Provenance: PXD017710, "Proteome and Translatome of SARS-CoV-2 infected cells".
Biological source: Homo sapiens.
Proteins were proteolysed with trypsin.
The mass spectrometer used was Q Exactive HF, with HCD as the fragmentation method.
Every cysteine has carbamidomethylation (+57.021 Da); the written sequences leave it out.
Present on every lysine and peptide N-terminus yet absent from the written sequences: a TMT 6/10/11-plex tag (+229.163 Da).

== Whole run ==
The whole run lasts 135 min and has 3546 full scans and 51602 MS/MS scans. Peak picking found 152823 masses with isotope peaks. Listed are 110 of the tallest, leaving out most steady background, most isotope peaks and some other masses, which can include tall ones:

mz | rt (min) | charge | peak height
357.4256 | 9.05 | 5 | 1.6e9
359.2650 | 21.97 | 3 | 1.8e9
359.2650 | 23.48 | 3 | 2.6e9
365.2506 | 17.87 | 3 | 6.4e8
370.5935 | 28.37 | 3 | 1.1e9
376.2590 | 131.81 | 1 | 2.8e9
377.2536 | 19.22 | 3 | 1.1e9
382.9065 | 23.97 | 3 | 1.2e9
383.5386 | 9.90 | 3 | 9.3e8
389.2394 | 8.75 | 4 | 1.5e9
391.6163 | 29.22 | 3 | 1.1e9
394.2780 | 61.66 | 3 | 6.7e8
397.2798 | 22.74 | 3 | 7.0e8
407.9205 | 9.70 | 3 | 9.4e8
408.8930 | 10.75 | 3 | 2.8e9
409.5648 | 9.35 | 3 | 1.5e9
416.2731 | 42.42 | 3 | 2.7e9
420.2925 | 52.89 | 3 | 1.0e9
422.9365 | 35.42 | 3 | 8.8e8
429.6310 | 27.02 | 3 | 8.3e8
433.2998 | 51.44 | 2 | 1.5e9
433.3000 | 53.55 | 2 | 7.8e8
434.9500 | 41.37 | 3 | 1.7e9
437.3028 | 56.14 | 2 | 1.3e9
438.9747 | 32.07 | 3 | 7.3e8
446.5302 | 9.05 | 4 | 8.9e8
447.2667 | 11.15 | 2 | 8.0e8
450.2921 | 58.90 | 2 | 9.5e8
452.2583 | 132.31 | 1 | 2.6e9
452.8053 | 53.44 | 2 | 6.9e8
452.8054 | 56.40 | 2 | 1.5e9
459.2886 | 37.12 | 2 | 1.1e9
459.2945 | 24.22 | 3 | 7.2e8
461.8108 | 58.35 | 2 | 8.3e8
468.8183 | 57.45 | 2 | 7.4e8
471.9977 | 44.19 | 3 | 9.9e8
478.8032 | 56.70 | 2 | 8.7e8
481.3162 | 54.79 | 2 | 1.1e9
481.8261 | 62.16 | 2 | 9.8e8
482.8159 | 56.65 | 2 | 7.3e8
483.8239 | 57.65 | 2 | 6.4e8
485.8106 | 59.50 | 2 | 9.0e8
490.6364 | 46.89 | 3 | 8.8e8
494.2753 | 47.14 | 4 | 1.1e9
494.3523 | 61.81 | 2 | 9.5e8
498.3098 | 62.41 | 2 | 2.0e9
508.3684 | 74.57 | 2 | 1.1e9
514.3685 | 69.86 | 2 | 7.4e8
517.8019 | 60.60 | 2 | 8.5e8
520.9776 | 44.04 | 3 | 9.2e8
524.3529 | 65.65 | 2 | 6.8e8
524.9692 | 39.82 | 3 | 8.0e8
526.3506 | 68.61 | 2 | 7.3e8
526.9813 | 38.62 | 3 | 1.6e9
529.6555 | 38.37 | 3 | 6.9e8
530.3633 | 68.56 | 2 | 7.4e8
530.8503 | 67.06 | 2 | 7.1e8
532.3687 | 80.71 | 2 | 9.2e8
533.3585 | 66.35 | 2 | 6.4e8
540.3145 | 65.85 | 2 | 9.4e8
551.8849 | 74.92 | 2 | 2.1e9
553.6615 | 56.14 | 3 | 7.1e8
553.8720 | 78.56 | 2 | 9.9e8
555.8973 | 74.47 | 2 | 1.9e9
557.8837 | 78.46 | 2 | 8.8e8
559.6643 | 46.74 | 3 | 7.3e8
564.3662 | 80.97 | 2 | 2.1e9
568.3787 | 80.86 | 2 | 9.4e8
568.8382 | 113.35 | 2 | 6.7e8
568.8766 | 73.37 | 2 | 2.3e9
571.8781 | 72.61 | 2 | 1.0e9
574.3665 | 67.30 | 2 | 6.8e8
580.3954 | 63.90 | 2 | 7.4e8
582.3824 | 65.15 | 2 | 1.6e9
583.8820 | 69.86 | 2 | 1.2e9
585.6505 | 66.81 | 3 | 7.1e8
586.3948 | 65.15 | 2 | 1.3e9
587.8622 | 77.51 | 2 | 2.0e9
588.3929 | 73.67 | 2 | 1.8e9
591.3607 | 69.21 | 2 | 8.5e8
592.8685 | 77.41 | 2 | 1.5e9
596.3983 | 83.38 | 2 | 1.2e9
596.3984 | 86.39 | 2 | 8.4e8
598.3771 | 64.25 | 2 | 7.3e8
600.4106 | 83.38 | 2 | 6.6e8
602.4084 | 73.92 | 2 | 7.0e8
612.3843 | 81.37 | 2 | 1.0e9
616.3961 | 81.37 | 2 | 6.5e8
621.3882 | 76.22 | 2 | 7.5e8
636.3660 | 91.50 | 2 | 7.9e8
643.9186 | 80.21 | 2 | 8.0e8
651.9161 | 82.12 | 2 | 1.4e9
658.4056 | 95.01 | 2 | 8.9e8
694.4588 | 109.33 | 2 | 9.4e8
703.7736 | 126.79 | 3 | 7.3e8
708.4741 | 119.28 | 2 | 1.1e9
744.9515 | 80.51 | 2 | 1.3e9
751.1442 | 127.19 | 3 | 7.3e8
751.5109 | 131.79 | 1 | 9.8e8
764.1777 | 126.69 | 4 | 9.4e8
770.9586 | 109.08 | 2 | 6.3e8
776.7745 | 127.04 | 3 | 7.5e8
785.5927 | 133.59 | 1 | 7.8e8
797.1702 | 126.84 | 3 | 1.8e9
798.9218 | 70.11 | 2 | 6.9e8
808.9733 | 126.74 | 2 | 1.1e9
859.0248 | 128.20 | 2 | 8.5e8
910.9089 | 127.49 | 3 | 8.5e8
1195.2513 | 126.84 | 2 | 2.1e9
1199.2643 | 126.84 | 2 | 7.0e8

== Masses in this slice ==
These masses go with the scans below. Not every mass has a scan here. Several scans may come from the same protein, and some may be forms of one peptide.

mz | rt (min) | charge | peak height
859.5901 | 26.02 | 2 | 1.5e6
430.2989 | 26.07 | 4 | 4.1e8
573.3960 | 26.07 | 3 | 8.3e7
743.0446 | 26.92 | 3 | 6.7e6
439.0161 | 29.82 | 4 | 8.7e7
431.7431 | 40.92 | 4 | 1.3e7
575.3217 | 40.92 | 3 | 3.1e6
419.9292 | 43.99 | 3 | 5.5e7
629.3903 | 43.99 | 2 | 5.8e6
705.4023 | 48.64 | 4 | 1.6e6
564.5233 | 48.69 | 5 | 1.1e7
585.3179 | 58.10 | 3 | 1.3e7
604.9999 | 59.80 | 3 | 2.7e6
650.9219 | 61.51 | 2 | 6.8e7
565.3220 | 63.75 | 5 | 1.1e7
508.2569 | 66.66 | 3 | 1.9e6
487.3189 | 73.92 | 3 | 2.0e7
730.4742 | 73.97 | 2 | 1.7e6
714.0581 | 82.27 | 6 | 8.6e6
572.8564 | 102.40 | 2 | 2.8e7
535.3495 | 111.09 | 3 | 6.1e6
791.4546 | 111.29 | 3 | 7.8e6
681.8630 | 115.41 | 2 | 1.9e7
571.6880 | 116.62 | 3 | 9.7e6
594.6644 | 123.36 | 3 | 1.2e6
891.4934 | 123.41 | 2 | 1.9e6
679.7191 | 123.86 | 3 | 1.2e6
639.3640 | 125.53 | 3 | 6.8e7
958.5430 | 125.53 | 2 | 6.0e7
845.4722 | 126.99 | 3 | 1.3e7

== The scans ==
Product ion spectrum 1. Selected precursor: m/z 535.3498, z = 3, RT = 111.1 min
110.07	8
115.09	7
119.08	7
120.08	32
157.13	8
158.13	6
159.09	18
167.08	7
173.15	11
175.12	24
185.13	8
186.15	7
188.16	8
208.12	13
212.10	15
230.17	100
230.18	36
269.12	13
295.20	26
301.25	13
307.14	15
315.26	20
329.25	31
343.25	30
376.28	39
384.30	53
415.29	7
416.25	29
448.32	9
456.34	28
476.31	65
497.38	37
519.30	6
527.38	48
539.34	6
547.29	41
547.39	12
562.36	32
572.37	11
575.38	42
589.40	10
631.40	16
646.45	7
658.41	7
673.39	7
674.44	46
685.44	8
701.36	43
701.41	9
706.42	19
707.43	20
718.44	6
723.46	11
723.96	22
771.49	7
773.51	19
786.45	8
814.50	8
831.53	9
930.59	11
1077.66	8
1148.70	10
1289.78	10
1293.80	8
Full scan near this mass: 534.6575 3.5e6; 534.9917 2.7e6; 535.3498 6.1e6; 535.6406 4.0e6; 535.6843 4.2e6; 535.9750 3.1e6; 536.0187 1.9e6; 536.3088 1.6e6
Sequence: IIAFVLEGKR (99%)
From: Trans-Golgi network integral membrane protein 2 (TGOLN2, O43493)
Fragment assignments: 120.08 is F immonium, 175.12 is y1, 230.17 is intact tag, 295.20 is y3(2+), 315.26 is a1, 343.25 is b1, 456.34 is b2, 527.38 is b3, 539.34 is y7(2+), 572.37 is y3-NH3, 589.40 is y3, 631.40 is y9(2+), 646.45 is a4, 674.44 is b4, 701.41 is y4-NH3, 718.44 is y4, 773.51 is b5, 814.50 is y5-NH3, 831.53 is y5, 930.59 is y6, 1077.66 is y7, 1148.70 is y8

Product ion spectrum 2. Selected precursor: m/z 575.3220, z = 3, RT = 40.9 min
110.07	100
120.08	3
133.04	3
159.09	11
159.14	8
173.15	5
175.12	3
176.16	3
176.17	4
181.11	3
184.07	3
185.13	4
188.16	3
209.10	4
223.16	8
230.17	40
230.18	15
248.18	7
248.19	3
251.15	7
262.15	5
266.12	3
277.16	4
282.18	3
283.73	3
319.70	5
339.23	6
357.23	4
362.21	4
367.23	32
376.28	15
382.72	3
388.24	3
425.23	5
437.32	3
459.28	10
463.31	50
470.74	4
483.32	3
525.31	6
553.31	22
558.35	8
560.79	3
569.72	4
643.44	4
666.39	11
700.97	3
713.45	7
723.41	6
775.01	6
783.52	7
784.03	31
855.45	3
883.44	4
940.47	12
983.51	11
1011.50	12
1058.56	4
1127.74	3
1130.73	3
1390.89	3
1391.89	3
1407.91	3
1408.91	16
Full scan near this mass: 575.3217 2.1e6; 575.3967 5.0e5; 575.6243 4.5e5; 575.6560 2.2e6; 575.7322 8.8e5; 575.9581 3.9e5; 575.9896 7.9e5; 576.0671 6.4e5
Sequence: HWIGCGAHLSK (99%)
From: Small ribosomal subunit protein bS16m (MRPS16, Q9Y3D3)
Fragment assignments: 110.07 is H immonium, 133.04 is C(cam) immonium, 159.09 is W immonium, 181.11 is int(AH-CO), 209.10 is int(AH), 223.16 is y2-H2O(2+), 230.17 is intact tag, 251.15 is int(HL), 266.12 is int(GAH), 277.16 is b2(2+), 339.23 is a1, 357.23 is y4(2+), 362.21 is b4(2+), 367.23 is b1, 376.28 is y1, 463.31 is y2, 470.74 is b6(2+), 525.31 is a2, 553.31 is b2, 666.39 is b3, 713.45 is y4, 723.41 is b4, 855.45 is a5, 883.44 is b5, 940.47 is b6, 983.51 is a7, 1011.50 is b7, 1058.56 is y8

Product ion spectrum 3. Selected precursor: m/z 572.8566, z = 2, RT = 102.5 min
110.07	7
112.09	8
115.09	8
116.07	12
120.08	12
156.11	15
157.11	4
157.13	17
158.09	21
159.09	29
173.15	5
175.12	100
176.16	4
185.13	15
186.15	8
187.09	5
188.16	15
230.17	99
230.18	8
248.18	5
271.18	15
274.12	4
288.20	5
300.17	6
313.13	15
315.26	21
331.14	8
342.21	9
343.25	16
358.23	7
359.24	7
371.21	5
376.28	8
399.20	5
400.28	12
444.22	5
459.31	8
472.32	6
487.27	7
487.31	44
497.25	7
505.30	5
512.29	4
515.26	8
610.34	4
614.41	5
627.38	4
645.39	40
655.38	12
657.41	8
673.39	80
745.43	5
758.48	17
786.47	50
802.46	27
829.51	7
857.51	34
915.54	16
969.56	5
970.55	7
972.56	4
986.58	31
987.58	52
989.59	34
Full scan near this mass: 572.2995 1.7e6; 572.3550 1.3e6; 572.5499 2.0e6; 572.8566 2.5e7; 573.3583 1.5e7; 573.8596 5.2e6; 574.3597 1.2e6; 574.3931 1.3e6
Sequence: LGSWLAIR (99%)
From: Tight junction protein 1 (TJP1, Q07157)
Fragment assignments: 112.09 is R-NH3 immonium, 157.11 is y1-H2O, 157.13 is int(LA-CO), 158.09 is y1-NH3, 159.09 is W immonium, 175.12 is y1, 185.13 is int(LA), 230.17 is intact tag, 271.18 is y2-NH3, 274.12 is int(SW), 288.20 is y2, 300.17 is int(WL), 313.13 is int(GSW-H2O), 315.26 is a1, 331.14 is int(GSW), 342.21 is y3-NH3, 343.25 is b1, 359.24 is y3, 371.21 is int(WLA), 400.28 is b2, 444.22 is int(GSWL), 459.31 is a3, 472.32 is y4, 487.31 is b3, 645.39 is a4, 655.38 is b4-H2O, 673.39 is b4, 745.43 is y6, 758.48 is a5, 786.47 is b5, 802.46 is y7, 829.51 is a6, 857.51 is b6

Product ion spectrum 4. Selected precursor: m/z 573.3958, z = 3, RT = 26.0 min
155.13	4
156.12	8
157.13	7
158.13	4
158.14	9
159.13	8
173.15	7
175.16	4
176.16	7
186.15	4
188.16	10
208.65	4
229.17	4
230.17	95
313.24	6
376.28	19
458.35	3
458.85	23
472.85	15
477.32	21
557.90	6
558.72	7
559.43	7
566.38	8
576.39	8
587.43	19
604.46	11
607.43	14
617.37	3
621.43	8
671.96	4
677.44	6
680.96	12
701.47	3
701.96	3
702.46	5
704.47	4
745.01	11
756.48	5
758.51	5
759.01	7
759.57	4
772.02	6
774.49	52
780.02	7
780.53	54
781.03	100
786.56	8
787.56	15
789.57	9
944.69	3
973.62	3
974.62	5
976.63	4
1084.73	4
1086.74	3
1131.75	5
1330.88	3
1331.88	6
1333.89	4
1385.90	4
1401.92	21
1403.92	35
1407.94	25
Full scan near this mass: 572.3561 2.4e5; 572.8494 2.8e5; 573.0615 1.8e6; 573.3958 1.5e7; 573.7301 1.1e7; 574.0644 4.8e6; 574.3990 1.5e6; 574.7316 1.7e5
Sequence: KKPTVTK (99%)
From: Translocating chain-associated membrane protein 1 (TRAM1, Q15629)
Fragment assignments: 230.17 is intact tag, 376.28 is y1, 472.85 is b2(2+), 477.32 is y2, 559.43 is a1, 566.38 is y6(2+), 576.39 is y3, 587.43 is b1, 621.43 is b5(2+), 671.96 is b6(2+), 677.44 is y4, 756.48 is y5-H2O, 774.49 is y5, 944.69 is b2, 1131.75 is y6

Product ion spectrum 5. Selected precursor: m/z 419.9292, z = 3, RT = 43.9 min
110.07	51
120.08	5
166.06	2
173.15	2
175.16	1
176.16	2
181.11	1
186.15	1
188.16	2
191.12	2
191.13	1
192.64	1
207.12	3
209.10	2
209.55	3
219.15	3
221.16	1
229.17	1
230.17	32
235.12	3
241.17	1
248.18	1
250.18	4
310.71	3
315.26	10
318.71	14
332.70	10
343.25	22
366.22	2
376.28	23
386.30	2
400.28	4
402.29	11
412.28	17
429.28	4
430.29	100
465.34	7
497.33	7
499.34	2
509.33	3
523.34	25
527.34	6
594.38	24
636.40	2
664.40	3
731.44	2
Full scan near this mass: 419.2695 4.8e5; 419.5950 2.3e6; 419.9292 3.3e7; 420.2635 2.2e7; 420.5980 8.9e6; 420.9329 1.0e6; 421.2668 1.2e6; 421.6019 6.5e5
Sequence: LSPHAFK (99%)
From: Trans-Golgi network integral membrane protein 2 (TGOLN2, O43493)
Fragment assignments: 110.07 is H immonium, 120.08 is F immonium, 181.11 is int(HA-CO), 207.12 is int(PH-CO), 209.10 is int(HA), 230.17 is intact tag, 235.12 is int(PH), 315.26 is a1, 332.70 is b4(2+), 343.25 is b1, 366.22 is y4(2+), 376.28 is y1, 402.29 is a2, 412.28 is b2-H2O, 430.29 is b2, 499.34 is a3, 509.33 is b3-H2O, 523.34 is y2, 527.34 is b3, 594.38 is y3, 636.40 is a4, 664.40 is b4, 731.44 is y4

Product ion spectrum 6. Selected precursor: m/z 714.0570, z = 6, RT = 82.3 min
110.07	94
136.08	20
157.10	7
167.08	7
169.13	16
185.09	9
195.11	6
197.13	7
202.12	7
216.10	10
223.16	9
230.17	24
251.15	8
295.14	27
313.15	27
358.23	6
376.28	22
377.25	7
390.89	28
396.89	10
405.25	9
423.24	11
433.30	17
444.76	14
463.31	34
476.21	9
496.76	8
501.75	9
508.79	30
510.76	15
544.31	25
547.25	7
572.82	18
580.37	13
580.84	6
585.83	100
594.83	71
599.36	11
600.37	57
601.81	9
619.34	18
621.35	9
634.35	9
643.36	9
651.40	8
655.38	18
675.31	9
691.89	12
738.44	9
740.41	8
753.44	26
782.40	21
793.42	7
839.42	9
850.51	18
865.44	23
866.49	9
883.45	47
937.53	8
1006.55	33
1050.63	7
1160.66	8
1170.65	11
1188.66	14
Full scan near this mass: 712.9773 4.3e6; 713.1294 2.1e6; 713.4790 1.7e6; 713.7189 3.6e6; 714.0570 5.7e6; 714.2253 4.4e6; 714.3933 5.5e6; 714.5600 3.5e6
Sequence: RYEPIQATPPPPPLPSQYAQPSQPVTSASLHIHSK isolated at M+1 (40%); or RYEPIQATPPPPPLPSQYAQPSQ(+0.98)PVTSASLHIHSK (15%); or RYEPIQATPPPPPLPSQ(+0.98)YAQPSQPVTSASLHIHSK (15%); or RYEPIQATPPPPPLPSQYAQ(+0.98)PSQPVTSASLHIHSK (15%)
From: Tight junction protein 1 (TJP1, Q07157)
Fragment assignments (first sequence): 110.07 is H immonium, 136.08 is Y immonium, 157.10 is int(PS-CO), 167.08 is int(PS-H2O), 169.13 is int(PV-CO), 185.09 is int(PS), 195.11 is int(PP), 197.13 is int(PV), 216.10 is int(SQ), 223.16 is y2-H2O(2+), 230.17 is intact tag, 251.15 is int(LH), 295.14 is int(PSQ-H2O), 313.15 is int(PSQ), 376.28 is y1, 405.25 is int(PPPL), 444.76 is b5(2+), 463.31 is y2, 476.21 is int(PSQY), 508.79 is b6(2+), 544.31 is b7(2+), 547.25 is int(PSQYA), 585.83 is b8-H2O(2+), 594.83 is b8(2+), 599.36 is int(PPPPPL), 600.37 is y3, 634.35 is b9-H2O(2+), 643.36 is b9(2+), 655.38 is y10(2+), 675.31 is int(PSQYAQ), 691.89 is b10(2+), 740.41 is b11(2+), 753.44 is y12(2+), 850.51 is y5, 1050.63 is y7, 1160.66 is a8, 1170.65 is b8-H2O, 1188.66 is b8

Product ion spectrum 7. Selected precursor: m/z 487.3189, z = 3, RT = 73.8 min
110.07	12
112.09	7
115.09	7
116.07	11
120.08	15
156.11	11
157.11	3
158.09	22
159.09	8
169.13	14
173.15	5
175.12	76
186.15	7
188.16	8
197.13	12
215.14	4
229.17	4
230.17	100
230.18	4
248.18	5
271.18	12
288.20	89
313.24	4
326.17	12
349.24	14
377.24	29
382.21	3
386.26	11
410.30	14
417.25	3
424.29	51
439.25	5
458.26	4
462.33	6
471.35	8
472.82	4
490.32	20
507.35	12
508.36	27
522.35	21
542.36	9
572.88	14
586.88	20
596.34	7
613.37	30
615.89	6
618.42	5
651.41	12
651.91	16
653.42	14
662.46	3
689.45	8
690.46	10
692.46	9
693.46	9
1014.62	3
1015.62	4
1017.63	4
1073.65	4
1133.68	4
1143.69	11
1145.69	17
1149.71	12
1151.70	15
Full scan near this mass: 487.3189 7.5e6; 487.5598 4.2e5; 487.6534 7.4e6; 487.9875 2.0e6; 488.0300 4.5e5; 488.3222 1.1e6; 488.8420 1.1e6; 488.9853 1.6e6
Sequence: FLKPVELR (99%)
From: Tight junction protein 1 (TJP1, Q07157)
Fragment assignments: 112.09 is R-NH3 immonium, 120.08 is F immonium, 157.11 is y1-H2O, 158.09 is y1-NH3, 169.13 is int(PV-CO), 175.12 is y1, 197.13 is int(PV), 230.17 is intact tag, 271.18 is y2-NH3, 288.20 is y2, 326.17 is int(PVE), 349.24 is a1, 377.24 is b1, 417.25 is y3, 424.29 is b3(2+), 439.25 is int(PVEL), 462.33 is a2, 471.35 is int(LK), 472.82 is b4(2+), 490.32 is b2, 522.35 is b5(2+), 542.36 is y7(2+), 586.88 is b6(2+), 596.34 is y5-NH3, 613.37 is y5

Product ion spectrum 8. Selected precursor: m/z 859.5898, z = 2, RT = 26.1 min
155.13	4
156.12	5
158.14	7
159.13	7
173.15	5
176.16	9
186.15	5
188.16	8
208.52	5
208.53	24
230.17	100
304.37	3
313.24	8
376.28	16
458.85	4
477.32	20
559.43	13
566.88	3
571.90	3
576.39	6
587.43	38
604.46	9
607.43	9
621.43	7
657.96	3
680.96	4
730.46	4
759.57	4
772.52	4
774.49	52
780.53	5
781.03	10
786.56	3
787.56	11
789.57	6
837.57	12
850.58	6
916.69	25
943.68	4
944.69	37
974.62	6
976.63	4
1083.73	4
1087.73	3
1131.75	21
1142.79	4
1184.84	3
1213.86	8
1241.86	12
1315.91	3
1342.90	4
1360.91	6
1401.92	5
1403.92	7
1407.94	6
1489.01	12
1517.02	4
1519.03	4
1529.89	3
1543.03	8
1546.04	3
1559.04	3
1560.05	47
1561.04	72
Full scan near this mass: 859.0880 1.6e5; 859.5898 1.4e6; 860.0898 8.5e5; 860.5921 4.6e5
The same neutral mass as scan 4, at another charge and at about the same time. Shared peaks include scan 4's b1, b2, b5(2+), y1, y2, y3, y5 and y6.
Sequence: KKPTVTK (90%)
From: Translocating chain-associated membrane protein 1 (TRAM1, Q15629)
Fragment assignments: 230.17 is intact tag, 376.28 is y1, 477.32 is y2, 559.43 is a1, 571.90 is b4(2+), 576.39 is y3, 587.43 is b1, 621.43 is b5(2+), 774.49 is y5, 850.58 is precursor-H2O(2+), 916.69 is a2, 944.69 is b2, 1131.75 is y6, 1142.79 is b4, 1213.86 is a5, 1241.86 is b5, 1342.90 is b6

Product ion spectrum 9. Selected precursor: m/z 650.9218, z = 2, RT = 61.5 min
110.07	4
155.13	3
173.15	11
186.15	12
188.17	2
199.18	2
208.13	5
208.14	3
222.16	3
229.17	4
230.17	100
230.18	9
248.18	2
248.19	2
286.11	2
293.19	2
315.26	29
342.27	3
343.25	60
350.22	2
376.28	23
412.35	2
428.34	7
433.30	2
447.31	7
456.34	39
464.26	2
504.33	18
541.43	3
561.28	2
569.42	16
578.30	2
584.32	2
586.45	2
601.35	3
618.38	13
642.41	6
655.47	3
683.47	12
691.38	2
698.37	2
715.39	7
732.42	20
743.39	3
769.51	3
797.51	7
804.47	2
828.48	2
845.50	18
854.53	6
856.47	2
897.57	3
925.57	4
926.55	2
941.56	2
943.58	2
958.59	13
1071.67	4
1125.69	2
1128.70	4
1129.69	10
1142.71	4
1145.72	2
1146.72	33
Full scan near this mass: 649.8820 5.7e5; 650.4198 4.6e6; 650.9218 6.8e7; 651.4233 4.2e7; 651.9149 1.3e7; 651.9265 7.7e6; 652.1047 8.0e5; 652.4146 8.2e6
Sequence: LLLNNGAK (99%)
From: Aldo-keto reductase family 1 member B1 (AKR1B1, P15121)
Fragment assignments: 230.17 is intact tag, 286.11 is int(NNG), 315.26 is a1, 343.25 is b1, 376.28 is y1, 428.34 is a2, 447.31 is y2, 456.34 is b2, 504.33 is y3, 541.43 is a3, 569.42 is b3, 601.35 is y4-NH3, 618.38 is y4, 642.41 is precursor-NH3(2+), 655.47 is a4, 683.47 is b4, 715.39 is y5-NH3, 732.42 is y5, 769.51 is a5, 797.51 is b5, 828.48 is y6-NH3, 845.50 is y6, 854.53 is b6, 897.57 is a7, 925.57 is b7, 941.56 is y7-NH3, 958.59 is y7

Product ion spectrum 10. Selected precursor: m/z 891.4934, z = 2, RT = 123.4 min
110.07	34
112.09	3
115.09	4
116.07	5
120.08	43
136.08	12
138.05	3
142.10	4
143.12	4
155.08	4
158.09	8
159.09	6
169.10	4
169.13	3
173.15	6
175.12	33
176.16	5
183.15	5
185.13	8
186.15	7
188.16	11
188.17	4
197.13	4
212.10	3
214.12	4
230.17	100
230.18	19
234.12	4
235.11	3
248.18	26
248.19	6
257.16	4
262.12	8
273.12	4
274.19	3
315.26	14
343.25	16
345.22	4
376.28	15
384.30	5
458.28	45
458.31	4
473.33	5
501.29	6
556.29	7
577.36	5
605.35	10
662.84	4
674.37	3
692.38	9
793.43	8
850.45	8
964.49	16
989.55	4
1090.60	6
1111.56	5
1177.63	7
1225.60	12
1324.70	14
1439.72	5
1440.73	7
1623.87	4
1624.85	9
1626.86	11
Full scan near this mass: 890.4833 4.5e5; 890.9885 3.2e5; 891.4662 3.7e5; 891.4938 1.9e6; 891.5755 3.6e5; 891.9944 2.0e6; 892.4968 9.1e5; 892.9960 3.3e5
Sequence: LDFSTGNFNVLAVR (99%)
From: Translocating chain-associated membrane protein 1 (TRAM1, Q15629)
Fragment assignments: 112.09 is R-NH3 immonium, 120.08 is F immonium, 158.09 is y1-NH3, 175.12 is y1, 185.13 is int(LA), 214.12 is int(NV), 230.17 is intact tag, 234.12 is int(NF-CO), 235.11 is int(FS), 257.16 is y2-NH3, 262.12 is int(NF), 273.12 is int(TGN), 274.19 is y2, 315.26 is a1, 343.25 is b1, 345.22 is y3, 458.28 is b2, 458.31 is y4, 577.36 is a3, 605.35 is b3, 674.37 is b4-H2O, 692.38 is b4, 793.43 is b5, 850.45 is b6, 964.49 is b7, 989.55 is y9, 1090.60 is y10, 1111.56 is b8, 1177.63 is y11, 1225.60 is b9, 1324.70 is y12, 1439.72 is y13, 1440.73 is y13 iso1

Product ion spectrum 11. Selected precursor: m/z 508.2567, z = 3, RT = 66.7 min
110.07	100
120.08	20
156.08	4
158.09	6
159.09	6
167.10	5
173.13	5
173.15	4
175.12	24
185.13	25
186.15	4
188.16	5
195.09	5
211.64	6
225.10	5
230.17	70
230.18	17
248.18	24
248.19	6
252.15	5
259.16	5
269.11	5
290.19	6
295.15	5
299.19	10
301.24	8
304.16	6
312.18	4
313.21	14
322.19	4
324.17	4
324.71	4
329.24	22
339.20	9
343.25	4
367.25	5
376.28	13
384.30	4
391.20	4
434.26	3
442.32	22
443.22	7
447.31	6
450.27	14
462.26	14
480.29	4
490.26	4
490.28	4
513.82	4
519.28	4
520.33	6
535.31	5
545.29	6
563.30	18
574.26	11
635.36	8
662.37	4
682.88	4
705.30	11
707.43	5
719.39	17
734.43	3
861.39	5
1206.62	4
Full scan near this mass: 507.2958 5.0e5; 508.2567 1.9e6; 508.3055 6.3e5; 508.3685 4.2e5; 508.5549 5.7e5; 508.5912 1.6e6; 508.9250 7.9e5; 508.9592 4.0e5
Sequence: S(-18.01)YTVGVMMMHR (90%)
From: Serpin H1 (SERPINH1, P50454)
Fragment assignments: 110.07 is H immonium, 158.09 is y1-NH3, 175.12 is y1, 230.17 is intact tag, 295.15 is y2-NH3, 299.19 is b1, 312.18 is y2, 434.26 is a2, 443.22 is y3, 462.26 is b2, 535.31 is a3, 545.29 is b3-H2O, 563.30 is b3, 574.26 is y4, 662.37 is b4, 705.30 is y5, 719.39 is b5, 861.39 is y7

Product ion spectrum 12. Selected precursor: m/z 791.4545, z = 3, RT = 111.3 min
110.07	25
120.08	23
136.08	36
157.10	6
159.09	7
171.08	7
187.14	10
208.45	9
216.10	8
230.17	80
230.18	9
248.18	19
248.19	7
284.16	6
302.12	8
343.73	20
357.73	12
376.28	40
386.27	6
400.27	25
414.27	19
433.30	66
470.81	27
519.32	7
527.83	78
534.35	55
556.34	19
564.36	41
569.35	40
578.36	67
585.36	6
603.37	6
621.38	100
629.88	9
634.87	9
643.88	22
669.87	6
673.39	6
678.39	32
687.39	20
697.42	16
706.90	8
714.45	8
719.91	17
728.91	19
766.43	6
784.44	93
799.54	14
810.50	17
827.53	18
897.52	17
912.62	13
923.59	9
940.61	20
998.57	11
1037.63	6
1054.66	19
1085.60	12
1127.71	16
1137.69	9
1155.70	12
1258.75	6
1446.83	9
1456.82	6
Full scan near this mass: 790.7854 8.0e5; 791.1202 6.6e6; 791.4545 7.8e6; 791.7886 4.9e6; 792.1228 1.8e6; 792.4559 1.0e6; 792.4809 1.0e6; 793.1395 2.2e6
Sequence: RLNTILNTMSTIYSTGK isolated at M+1 (99%)
From: Angiotensin-converting enzyme 2 (ACE2, Q9BYF1)
Fragment assignments: 136.08 is Y immonium, 216.10 is int(NT), 230.17 is intact tag, 357.73 is b4(2+), 376.28 is y1, 386.27 is b1, 414.27 is b5(2+), 433.30 is y2, 470.81 is b6(2+), 519.32 is b7-NH3(2+), 527.83 is b7(2+), 534.35 is y3, 569.35 is b8-H2O(2+), 578.36 is b8(2+), 603.37 is y4-H2O, 621.38 is y4, 634.87 is b9-H2O(2+), 643.88 is b9(2+), 678.39 is b10-H2O(2+), 687.39 is b10(2+), 697.42 is b4-NH3, 714.45 is b4, 728.91 is b11-H2O(2+), 766.43 is y5-H2O, 784.44 is y5, 799.54 is a5, 810.50 is b5-NH3, 827.53 is b5, 897.52 is y6, 912.62 is a6, 923.59 is b6-NH3, 940.61 is b6, 998.57 is y7, 1037.63 is b7-NH3, 1054.66 is b7, 1085.60 is y8, 1127.71 is a8, 1137.69 is b8-H2O, 1155.70 is b8, 1456.82 is b11-H2O

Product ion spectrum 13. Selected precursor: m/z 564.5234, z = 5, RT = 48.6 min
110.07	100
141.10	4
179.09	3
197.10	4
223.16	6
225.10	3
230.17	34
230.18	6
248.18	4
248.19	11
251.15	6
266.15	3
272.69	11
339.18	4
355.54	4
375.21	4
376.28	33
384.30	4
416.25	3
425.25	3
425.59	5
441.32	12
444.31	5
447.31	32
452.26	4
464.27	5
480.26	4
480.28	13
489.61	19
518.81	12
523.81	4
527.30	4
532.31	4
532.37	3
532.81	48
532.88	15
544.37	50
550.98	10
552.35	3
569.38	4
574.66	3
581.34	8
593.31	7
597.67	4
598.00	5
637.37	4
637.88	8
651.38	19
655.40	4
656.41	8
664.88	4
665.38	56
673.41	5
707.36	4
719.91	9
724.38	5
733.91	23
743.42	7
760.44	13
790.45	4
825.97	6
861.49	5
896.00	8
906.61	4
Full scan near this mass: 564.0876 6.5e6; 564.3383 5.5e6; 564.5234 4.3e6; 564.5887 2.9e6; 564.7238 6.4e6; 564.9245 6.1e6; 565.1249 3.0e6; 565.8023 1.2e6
Sequence: SFENKPPAHIAASHLSEPAK (99%)
From: Tight junction protein 1 (TJP1, Q07157)
Fragment assignments: 110.07 is H immonium, 197.10 is int(SH-CO), 223.16 is int(HI-CO), 225.10 is int(SH), 230.17 is intact tag, 251.15 is int(HI), 266.15 is int(PPA), 272.69 is y3(2+), 376.28 is y1, 447.31 is y2, 464.27 is b2, 489.61 is b9(3+), 523.81 is b5-H2O(2+), 527.30 is b10(3+), 532.81 is b5(2+), 544.37 is y3, 550.98 is b11(3+), 574.66 is b12(3+), 581.34 is b6(2+), 593.31 is b3, 655.40 is y4-H2O, 665.38 is b8(2+), 673.41 is y4, 707.36 is b4, 733.91 is b9(2+), 760.44 is y5, 790.45 is b10(2+), 825.97 is b11(2+), 861.49 is b12(2+), 896.00 is b13-H2O(2+)

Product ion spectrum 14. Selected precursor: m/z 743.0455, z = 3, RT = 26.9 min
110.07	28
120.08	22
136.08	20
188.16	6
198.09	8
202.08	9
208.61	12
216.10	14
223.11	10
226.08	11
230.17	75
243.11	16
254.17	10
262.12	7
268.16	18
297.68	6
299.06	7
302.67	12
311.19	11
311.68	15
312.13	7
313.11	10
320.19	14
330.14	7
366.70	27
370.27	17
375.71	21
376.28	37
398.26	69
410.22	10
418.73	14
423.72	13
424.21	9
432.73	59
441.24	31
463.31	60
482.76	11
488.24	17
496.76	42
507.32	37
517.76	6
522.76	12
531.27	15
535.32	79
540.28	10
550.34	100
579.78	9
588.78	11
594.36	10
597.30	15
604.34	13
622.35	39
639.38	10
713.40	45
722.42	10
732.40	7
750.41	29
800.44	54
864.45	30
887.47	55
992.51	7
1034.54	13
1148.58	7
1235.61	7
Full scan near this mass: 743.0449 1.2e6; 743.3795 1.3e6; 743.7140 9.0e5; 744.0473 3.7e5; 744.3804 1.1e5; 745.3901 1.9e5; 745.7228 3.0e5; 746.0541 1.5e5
Sequence: PAHSQNQSNFSSYSSK (99%)
From: Tight junction protein 1 (TJP1, Q07157)
Fragment assignments: 110.07 is H immonium, 120.08 is F immonium, 136.08 is Y immonium, 198.09 is int(SQ-H2O), 202.08 is int(SN), 216.10 is int(SQ), 230.17 is intact tag, 243.11 is int(QN), 262.12 is int(NF), 268.16 is b3(2+), 302.67 is b4-H2O(2+), 311.68 is b4(2+), 312.13 is int(SQN-H2O), 330.14 is int(SQN), 366.70 is b5-H2O(2+), 370.27 is a2, 375.71 is b5(2+), 376.28 is y1, 398.26 is b2, 423.72 is b6-H2O(2+), 424.21 is b6-NH3(2+), 432.73 is b6(2+), 463.31 is y2, 488.24 is b7-NH3(2+), 496.76 is b7(2+), 507.32 is a3, 531.27 is b8-H2O(2+), 535.32 is b3, 540.28 is b8(2+), 550.34 is y3, 588.78 is b9-NH3(2+), 594.36 is a4, 597.30 is b9(2+), 604.34 is b4-H2O, 622.35 is b4, 713.40 is y4, 722.42 is a5, 732.40 is b5-H2O, 750.41 is b5, 800.44 is y5, 864.45 is b6, 887.47 is y6, 992.51 is b7, 1034.54 is y7, 1148.58 is y8, 1235.61 is y9

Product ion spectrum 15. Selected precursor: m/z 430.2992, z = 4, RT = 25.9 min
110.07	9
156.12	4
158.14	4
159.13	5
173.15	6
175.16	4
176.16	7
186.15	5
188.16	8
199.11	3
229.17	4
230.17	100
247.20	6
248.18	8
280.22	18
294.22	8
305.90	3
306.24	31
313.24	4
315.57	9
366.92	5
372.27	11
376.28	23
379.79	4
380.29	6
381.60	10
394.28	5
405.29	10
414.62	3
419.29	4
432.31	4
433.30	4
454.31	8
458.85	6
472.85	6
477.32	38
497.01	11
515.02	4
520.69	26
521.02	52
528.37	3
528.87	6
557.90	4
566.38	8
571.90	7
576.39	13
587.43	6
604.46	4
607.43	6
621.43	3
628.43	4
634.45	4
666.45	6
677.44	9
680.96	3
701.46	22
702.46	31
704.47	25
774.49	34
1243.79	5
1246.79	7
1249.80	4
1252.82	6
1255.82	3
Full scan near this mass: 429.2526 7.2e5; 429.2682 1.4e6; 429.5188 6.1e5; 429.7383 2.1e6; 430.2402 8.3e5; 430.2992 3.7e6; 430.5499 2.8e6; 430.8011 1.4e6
The same neutral mass as scan 4, at another charge and at about the same time. Recurring here: scan 4's b2(2+), b5(2+), y1, y2, y3, y4, y5 and y6(2+).
Sequence: KKPTVTK (99%)
From: Translocating chain-associated membrane protein 1 (TRAM1, Q15629)
Fragment assignments: 230.17 is intact tag, 294.22 is b1(2+), 315.57 is b2(3+), 376.28 is y1, 381.60 is b4(3+), 414.62 is b5(3+), 472.85 is b2(2+), 477.32 is y2, 566.38 is y6(2+), 571.90 is b4(2+), 576.39 is y3, 587.43 is b1, 621.43 is b5(2+), 677.44 is y4, 774.49 is y5

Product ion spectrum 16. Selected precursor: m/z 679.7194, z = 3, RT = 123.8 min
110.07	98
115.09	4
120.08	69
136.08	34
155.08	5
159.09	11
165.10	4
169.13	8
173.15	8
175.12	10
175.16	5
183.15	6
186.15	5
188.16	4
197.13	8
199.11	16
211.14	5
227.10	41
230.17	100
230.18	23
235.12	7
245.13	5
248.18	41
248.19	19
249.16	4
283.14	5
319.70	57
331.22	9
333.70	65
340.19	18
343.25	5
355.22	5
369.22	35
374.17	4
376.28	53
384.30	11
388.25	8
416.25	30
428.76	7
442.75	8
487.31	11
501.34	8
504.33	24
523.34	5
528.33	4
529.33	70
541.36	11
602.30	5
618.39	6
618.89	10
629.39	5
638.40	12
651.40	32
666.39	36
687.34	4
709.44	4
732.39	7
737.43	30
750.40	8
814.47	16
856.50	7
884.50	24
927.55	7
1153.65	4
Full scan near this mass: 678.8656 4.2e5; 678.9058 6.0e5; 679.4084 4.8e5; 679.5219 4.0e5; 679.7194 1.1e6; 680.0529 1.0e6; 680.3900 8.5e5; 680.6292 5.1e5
Sequence: WLHAFPELYFQK (99%)
From: Translocating chain-associated membrane protein 1 (TRAM1, Q15629)
Fragment assignments: 110.07 is H immonium, 120.08 is F immonium, 136.08 is Y immonium, 159.09 is W immonium, 199.11 is int(PE-CO), 227.10 is int(PE), 230.17 is intact tag, 245.13 is int(FP), 333.70 is b3(2+), 340.19 is int(PEL), 369.22 is b4(2+), 374.17 is int(FPE), 376.28 is y1, 388.25 is a1, 416.25 is b1, 442.75 is b5(2+), 487.31 is y2-NH3, 501.34 is a2, 504.33 is y2, 529.33 is b2, 638.40 is a3, 651.40 is y3, 666.39 is b3, 709.44 is a4, 737.43 is b4, 814.47 is y4, 856.50 is a5, 884.50 is b5, 927.55 is y5, 1153.65 is y7

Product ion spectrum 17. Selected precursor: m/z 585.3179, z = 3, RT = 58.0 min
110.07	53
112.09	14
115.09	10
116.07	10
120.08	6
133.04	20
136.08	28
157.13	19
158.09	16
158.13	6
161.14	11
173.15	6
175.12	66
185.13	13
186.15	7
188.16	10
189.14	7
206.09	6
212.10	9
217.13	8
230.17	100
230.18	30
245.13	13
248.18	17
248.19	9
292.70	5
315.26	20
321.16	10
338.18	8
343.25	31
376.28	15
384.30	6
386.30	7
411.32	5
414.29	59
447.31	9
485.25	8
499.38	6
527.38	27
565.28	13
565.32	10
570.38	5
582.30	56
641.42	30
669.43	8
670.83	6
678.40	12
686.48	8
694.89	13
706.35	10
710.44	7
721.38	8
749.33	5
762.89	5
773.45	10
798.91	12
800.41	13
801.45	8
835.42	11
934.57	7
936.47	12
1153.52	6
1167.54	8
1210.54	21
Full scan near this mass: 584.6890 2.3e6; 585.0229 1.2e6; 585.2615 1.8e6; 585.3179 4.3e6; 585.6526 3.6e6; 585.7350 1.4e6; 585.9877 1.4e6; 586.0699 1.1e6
Sequence: LALGGCTNRPFYR (99%)
From: Small ribosomal subunit protein bS16m (MRPS16, Q9Y3D3)
Fragment assignments: 112.09 is R-NH3 immonium, 120.08 is F immonium, 133.04 is C(cam) immonium, 136.08 is Y immonium, 157.13 is int(AL-CO), 158.09 is y1-NH3, 175.12 is y1, 185.13 is int(AL), 217.13 is int(PF-CO), 230.17 is intact tag, 245.13 is int(PF), 315.26 is a1, 321.16 is y2-NH3, 338.18 is y2, 343.25 is b1, 386.30 is a2, 414.29 is b2, 485.25 is y3, 499.38 is a3, 527.38 is b3, 565.28 is y4-NH3, 582.30 is y4, 641.42 is b5, 670.83 is y11(2+), 706.35 is y12(2+), 721.38 is y5-NH3, 773.45 is a6, 801.45 is b6, 835.42 is y6-NH3, 936.47 is y7-NH3, 1153.52 is y9-NH3, 1210.54 is y10-NH3

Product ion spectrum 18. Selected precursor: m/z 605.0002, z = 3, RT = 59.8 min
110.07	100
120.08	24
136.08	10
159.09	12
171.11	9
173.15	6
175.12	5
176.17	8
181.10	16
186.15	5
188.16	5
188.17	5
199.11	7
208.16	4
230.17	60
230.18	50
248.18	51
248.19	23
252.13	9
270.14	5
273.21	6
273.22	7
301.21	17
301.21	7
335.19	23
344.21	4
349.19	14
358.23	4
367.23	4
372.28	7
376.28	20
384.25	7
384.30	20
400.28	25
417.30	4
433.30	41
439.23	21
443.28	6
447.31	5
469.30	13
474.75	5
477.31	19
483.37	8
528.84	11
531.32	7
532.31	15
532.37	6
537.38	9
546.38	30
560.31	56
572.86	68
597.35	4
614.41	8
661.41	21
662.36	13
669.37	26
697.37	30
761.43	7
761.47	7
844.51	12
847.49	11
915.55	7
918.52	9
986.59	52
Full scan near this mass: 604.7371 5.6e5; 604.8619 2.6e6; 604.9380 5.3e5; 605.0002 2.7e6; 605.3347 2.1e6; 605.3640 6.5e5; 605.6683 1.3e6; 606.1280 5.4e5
Sequence: AVCHPTAWDLGK (99%)
From: Angiotensin-converting enzyme 2 (ACE2, Q9BYF1)
Fragment assignments: 110.07 is H immonium, 159.09 is W immonium, 230.17 is intact tag, 252.13 is int(PTA-H2O), 270.14 is int(PTA), 273.21 is a1, 301.21 is b1, 349.19 is b4(2+), 372.28 is a2, 376.28 is y1, 400.28 is b2, 433.30 is y2, 439.23 is b6-H2O(2+), 474.75 is b7-H2O(2+), 532.31 is a3, 546.38 is y3, 560.31 is b3, 661.41 is y4, 669.37 is a4, 697.37 is b4, 847.49 is y5, 918.52 is y6

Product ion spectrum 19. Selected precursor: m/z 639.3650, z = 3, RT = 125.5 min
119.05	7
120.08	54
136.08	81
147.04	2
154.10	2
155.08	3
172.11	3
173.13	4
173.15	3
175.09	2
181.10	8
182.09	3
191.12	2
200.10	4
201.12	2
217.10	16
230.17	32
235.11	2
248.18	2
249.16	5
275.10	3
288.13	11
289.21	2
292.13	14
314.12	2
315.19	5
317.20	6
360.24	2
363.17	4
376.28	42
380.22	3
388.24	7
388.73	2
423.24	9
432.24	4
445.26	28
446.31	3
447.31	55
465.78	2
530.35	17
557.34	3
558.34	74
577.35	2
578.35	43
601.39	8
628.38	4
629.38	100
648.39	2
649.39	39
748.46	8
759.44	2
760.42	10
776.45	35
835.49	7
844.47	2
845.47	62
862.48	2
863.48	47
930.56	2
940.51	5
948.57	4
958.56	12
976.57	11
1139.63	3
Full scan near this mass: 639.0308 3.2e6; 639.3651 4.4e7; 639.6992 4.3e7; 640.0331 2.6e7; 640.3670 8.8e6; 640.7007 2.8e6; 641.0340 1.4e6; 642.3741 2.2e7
Sequence: SAGLAFSLYQAMAK (99%)
From: Serpin H1 (SERPINH1, P50454)
Fragment assignments: 120.08 is F immonium, 136.08 is Y immonium, 172.11 is int(QA-CO), 173.13 is int(SL-CO), 200.10 is int(QA), 201.12 is int(SL), 217.10 is int(FS-H2O), 230.17 is intact tag, 235.11 is int(FS), 289.21 is a1, 292.13 is int(YQ), 317.20 is b1, 360.24 is a2, 363.17 is int(YQA), 376.28 is y1, 388.24 is b2, 445.26 is b3, 447.31 is y2, 530.35 is a4, 558.34 is b4, 578.35 is y3, 601.39 is a5, 629.38 is b5, 649.39 is y4, 748.46 is a6, 760.42 is y5-NH3, 776.45 is b6, 835.49 is a7, 845.47 is b7-H2O, 863.48 is b7, 940.51 is y6, 948.57 is a8, 958.56 is b8-H2O, 976.57 is b8, 1139.63 is b9

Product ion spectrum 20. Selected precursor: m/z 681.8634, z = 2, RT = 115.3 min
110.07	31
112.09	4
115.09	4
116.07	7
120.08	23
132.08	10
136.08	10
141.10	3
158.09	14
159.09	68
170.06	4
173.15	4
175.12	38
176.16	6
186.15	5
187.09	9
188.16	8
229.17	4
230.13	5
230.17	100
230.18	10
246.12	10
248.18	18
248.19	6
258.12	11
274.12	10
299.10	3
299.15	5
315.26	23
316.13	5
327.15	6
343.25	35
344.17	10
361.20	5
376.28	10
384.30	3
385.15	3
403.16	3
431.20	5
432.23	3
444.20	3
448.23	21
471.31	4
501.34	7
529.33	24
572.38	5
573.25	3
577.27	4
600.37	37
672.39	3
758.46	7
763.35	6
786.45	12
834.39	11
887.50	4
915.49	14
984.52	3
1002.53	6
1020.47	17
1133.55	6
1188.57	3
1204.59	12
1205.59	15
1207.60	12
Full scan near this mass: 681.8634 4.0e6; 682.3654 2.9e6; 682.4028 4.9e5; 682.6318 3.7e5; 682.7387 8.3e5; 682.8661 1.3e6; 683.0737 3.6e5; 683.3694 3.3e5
Sequence: LWAWESWR (99%)
From: Angiotensin-converting enzyme 2 (ACE2, Q9BYF1)
Fragment assignments: 112.09 is R-NH3 immonium, 158.09 is y1-NH3, 159.09 is W immonium, 175.12 is y1, 230.13 is int(WA-CO), 230.17 is intact tag, 246.12 is int(SW-CO), 258.12 is int(WA), 274.12 is int(SW), 315.26 is a1, 316.13 is int(WE), 343.25 is b1, 344.17 is y2-NH3, 361.20 is y2, 385.15 is int(WES-H2O), 403.16 is int(WES), 431.20 is y3-NH3, 444.20 is int(WAW), 448.23 is y3, 501.34 is a2, 529.33 is b2, 572.38 is a3, 573.25 is int(WAWE), 577.27 is y4, 600.37 is b3, 758.46 is a4, 763.35 is y5, 786.45 is b4, 834.39 is y6, 887.50 is a5, 915.49 is b5, 984.52 is b6-H2O, 1002.53 is b6, 1020.47 is y7

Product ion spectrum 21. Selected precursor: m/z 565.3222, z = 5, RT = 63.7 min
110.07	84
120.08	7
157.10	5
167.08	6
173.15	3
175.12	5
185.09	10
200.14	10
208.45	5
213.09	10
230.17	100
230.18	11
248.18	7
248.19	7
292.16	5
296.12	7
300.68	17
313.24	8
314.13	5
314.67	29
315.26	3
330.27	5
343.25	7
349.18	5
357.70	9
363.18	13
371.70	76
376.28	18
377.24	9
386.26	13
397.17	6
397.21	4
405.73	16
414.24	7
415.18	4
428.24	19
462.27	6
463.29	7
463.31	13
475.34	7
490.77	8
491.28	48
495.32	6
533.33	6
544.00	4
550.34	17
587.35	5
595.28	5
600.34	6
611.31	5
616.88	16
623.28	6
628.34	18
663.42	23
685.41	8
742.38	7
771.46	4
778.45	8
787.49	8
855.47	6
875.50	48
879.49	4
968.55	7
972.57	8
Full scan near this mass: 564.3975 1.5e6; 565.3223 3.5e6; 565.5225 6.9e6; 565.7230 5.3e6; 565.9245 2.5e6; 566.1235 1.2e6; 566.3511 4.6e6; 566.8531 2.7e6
Sequence: FNHNLLPSETAHKPDLSSK (99%)
From: Tight junction protein 1 (TJP1, Q07157)
Fragment assignments: 110.07 is H immonium, 120.08 is F immonium, 157.10 is int(PS-CO), 167.08 is int(PS-H2O), 185.09 is int(PS), 213.09 is int(PD), 230.17 is intact tag, 296.12 is int(PSE-H2O), 314.13 is int(PSE), 314.67 is b3(2+), 363.18 is b4-NH3(2+), 371.70 is b4(2+), 376.28 is y1, 377.24 is b1, 415.18 is int(PSET), 428.24 is b5(2+), 463.29 is a2, 463.31 is y2, 491.28 is b2, 495.32 is int(HK), 550.34 is y3, 600.34 is a3, 611.31 is b3-NH3, 616.88 is y7(2+), 623.28 is int(PSETAH), 628.34 is b3, 663.42 is y4, 685.41 is y8(2+), 742.38 is b4, 771.46 is y10(2+), 778.45 is y5, 855.47 is b5, 875.50 is y6, 879.49 is y12(2+), 968.55 is b6

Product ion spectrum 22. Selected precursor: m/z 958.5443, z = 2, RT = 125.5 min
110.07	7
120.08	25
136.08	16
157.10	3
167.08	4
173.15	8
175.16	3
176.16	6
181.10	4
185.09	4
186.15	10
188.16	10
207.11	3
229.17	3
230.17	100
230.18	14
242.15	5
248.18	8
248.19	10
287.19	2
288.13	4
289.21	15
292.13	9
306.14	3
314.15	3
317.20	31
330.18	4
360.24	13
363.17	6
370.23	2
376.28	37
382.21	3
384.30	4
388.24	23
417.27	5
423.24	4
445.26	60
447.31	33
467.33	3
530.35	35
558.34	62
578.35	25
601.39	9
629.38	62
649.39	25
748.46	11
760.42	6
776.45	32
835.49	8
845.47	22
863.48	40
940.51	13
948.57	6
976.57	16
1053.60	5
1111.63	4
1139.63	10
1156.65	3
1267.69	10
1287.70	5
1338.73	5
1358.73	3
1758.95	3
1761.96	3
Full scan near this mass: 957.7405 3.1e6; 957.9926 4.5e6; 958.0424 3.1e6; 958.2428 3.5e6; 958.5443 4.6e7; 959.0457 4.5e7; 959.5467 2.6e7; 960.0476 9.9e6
Same neutral mass as scan 19, at another charge and at about the same time. Recurring here: that scan's b7, b8, b9, y1, y2, y3, y4 and y6.
Sequence: SAGLAFSLYQAMAK (99%)
From: Serpin H1 (SERPINH1, P50454)
Fragment assignments: 120.08 is F immonium, 136.08 is Y immonium, 230.17 is intact tag, 242.15 is int(AGL), 288.13 is int(AFS-H2O), 289.21 is a1, 292.13 is int(YQ), 306.14 is int(AFS), 317.20 is b1, 360.24 is a2, 363.17 is int(YQA), 370.23 is b2-H2O, 376.28 is y1, 388.24 is b2, 417.27 is a3, 445.26 is b3, 447.31 is y2, 530.35 is a4, 558.34 is b4, 578.35 is y3, 601.39 is a5, 629.38 is b5, 649.39 is y4, 748.46 is a6, 760.42 is y5-NH3, 776.45 is b6, 835.49 is a7, 845.47 is b7-H2O, 863.48 is b7, 940.51 is y6, 948.57 is a8, 976.57 is b8, 1053.60 is y7, 1111.63 is a9, 1139.63 is b9, 1267.69 is b10, 1287.70 is y9, 1338.73 is b11, 1358.73 is y10

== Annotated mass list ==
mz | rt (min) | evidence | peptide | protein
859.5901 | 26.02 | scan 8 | KKPTVTK | TRAM1
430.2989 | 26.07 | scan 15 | KKPTVTK | TRAM1
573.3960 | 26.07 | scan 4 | KKPTVTK | TRAM1
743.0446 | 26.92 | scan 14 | PAHSQNQSNFSSYSSK | TJP1
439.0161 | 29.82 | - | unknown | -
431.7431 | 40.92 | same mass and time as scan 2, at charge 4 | HWIGCGAHLSK | MRPS16
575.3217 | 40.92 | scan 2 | HWIGCGAHLSK | MRPS16
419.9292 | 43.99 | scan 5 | LSPHAFK | TGOLN2
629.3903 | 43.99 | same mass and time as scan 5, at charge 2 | LSPHAFK | TGOLN2
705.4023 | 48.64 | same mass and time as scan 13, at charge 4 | SFENKPPAHIAASHLSEPAK | TJP1
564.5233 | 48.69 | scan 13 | SFENKPPAHIAASHLSEPAK | TJP1
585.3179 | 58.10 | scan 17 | LALGGCTNRPFYR | MRPS16
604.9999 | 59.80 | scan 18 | AVCHPTAWDLGK | ACE2
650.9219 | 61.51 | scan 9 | LLLNNGAK | AKR1B1
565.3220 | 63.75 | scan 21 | FNHNLLPSETAHKPDLSSK | TJP1
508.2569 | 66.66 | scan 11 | S(-18.01)YTVGVMMMHR | SERPINH1
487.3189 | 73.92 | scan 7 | FLKPVELR | TJP1
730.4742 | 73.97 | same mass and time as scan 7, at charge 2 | FLKPVELR | TJP1
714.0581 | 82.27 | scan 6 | RYEPIQATPPPPPLPSQYAQPSQPVTSASLHIHSK isolated at M+1 (uncertain) | TJP1
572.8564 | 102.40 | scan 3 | LGSWLAIR | TJP1
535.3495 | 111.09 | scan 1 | IIAFVLEGKR | TGOLN2
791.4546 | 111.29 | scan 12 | RLNTILNTMSTIYSTGK isolated at M+1 | ACE2
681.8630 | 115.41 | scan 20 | LWAWESWR | ACE2
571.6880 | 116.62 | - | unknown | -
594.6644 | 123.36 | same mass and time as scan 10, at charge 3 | LDFSTGNFNVLAVR | TRAM1
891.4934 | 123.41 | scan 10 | LDFSTGNFNVLAVR | TRAM1
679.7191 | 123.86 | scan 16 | WLHAFPELYFQK | TRAM1
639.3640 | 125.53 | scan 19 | SAGLAFSLYQAMAK | SERPINH1
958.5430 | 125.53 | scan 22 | SAGLAFSLYQAMAK | SERPINH1
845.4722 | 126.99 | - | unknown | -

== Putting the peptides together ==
- Scans 1 and 5: 2 peptides of Trans-Golgi network integral membrane protein 2 (TGOLN2, O43493). These scans cover residues 289-295 and 409-418 of its 437 residues.
- Scans 2 and 17: 2 peptides of Small ribosomal subunit protein bS16m (MRPS16, Q9Y3D3). These scans cover residues 21-33 and 75-85 of its 137 residues.
- Scans 3, 6, 7, 13, 14 and 21: 6 peptides of Tight junction protein 1 (TJP1, Q07157). These scans cover residues 554-561, 1366-1401, 1418-1452, 1548-1566 and 1707-1714 of its 1748 residues.
- Scans 4, 8, 10, 15 and 16: 3 peptides of Translocating chain-associated membrane protein 1 (TRAM1, Q15629). These scans cover residues 176-187, 284-297 and 336-342 of its 374 residues.
- Scans 11, 19 and 22: 2 peptides of Serpin H1 (SERPINH1, P50454). These scans cover residues 47-60 and 229-239 of its 418 residues.
- Scans 12, 18 and 20: 3 peptides of Angiotensin-converting enzyme 2 (ACE2, Q9BYF1). These scans cover residues 115-131, 162-169 and 342-353 of its 805 residues.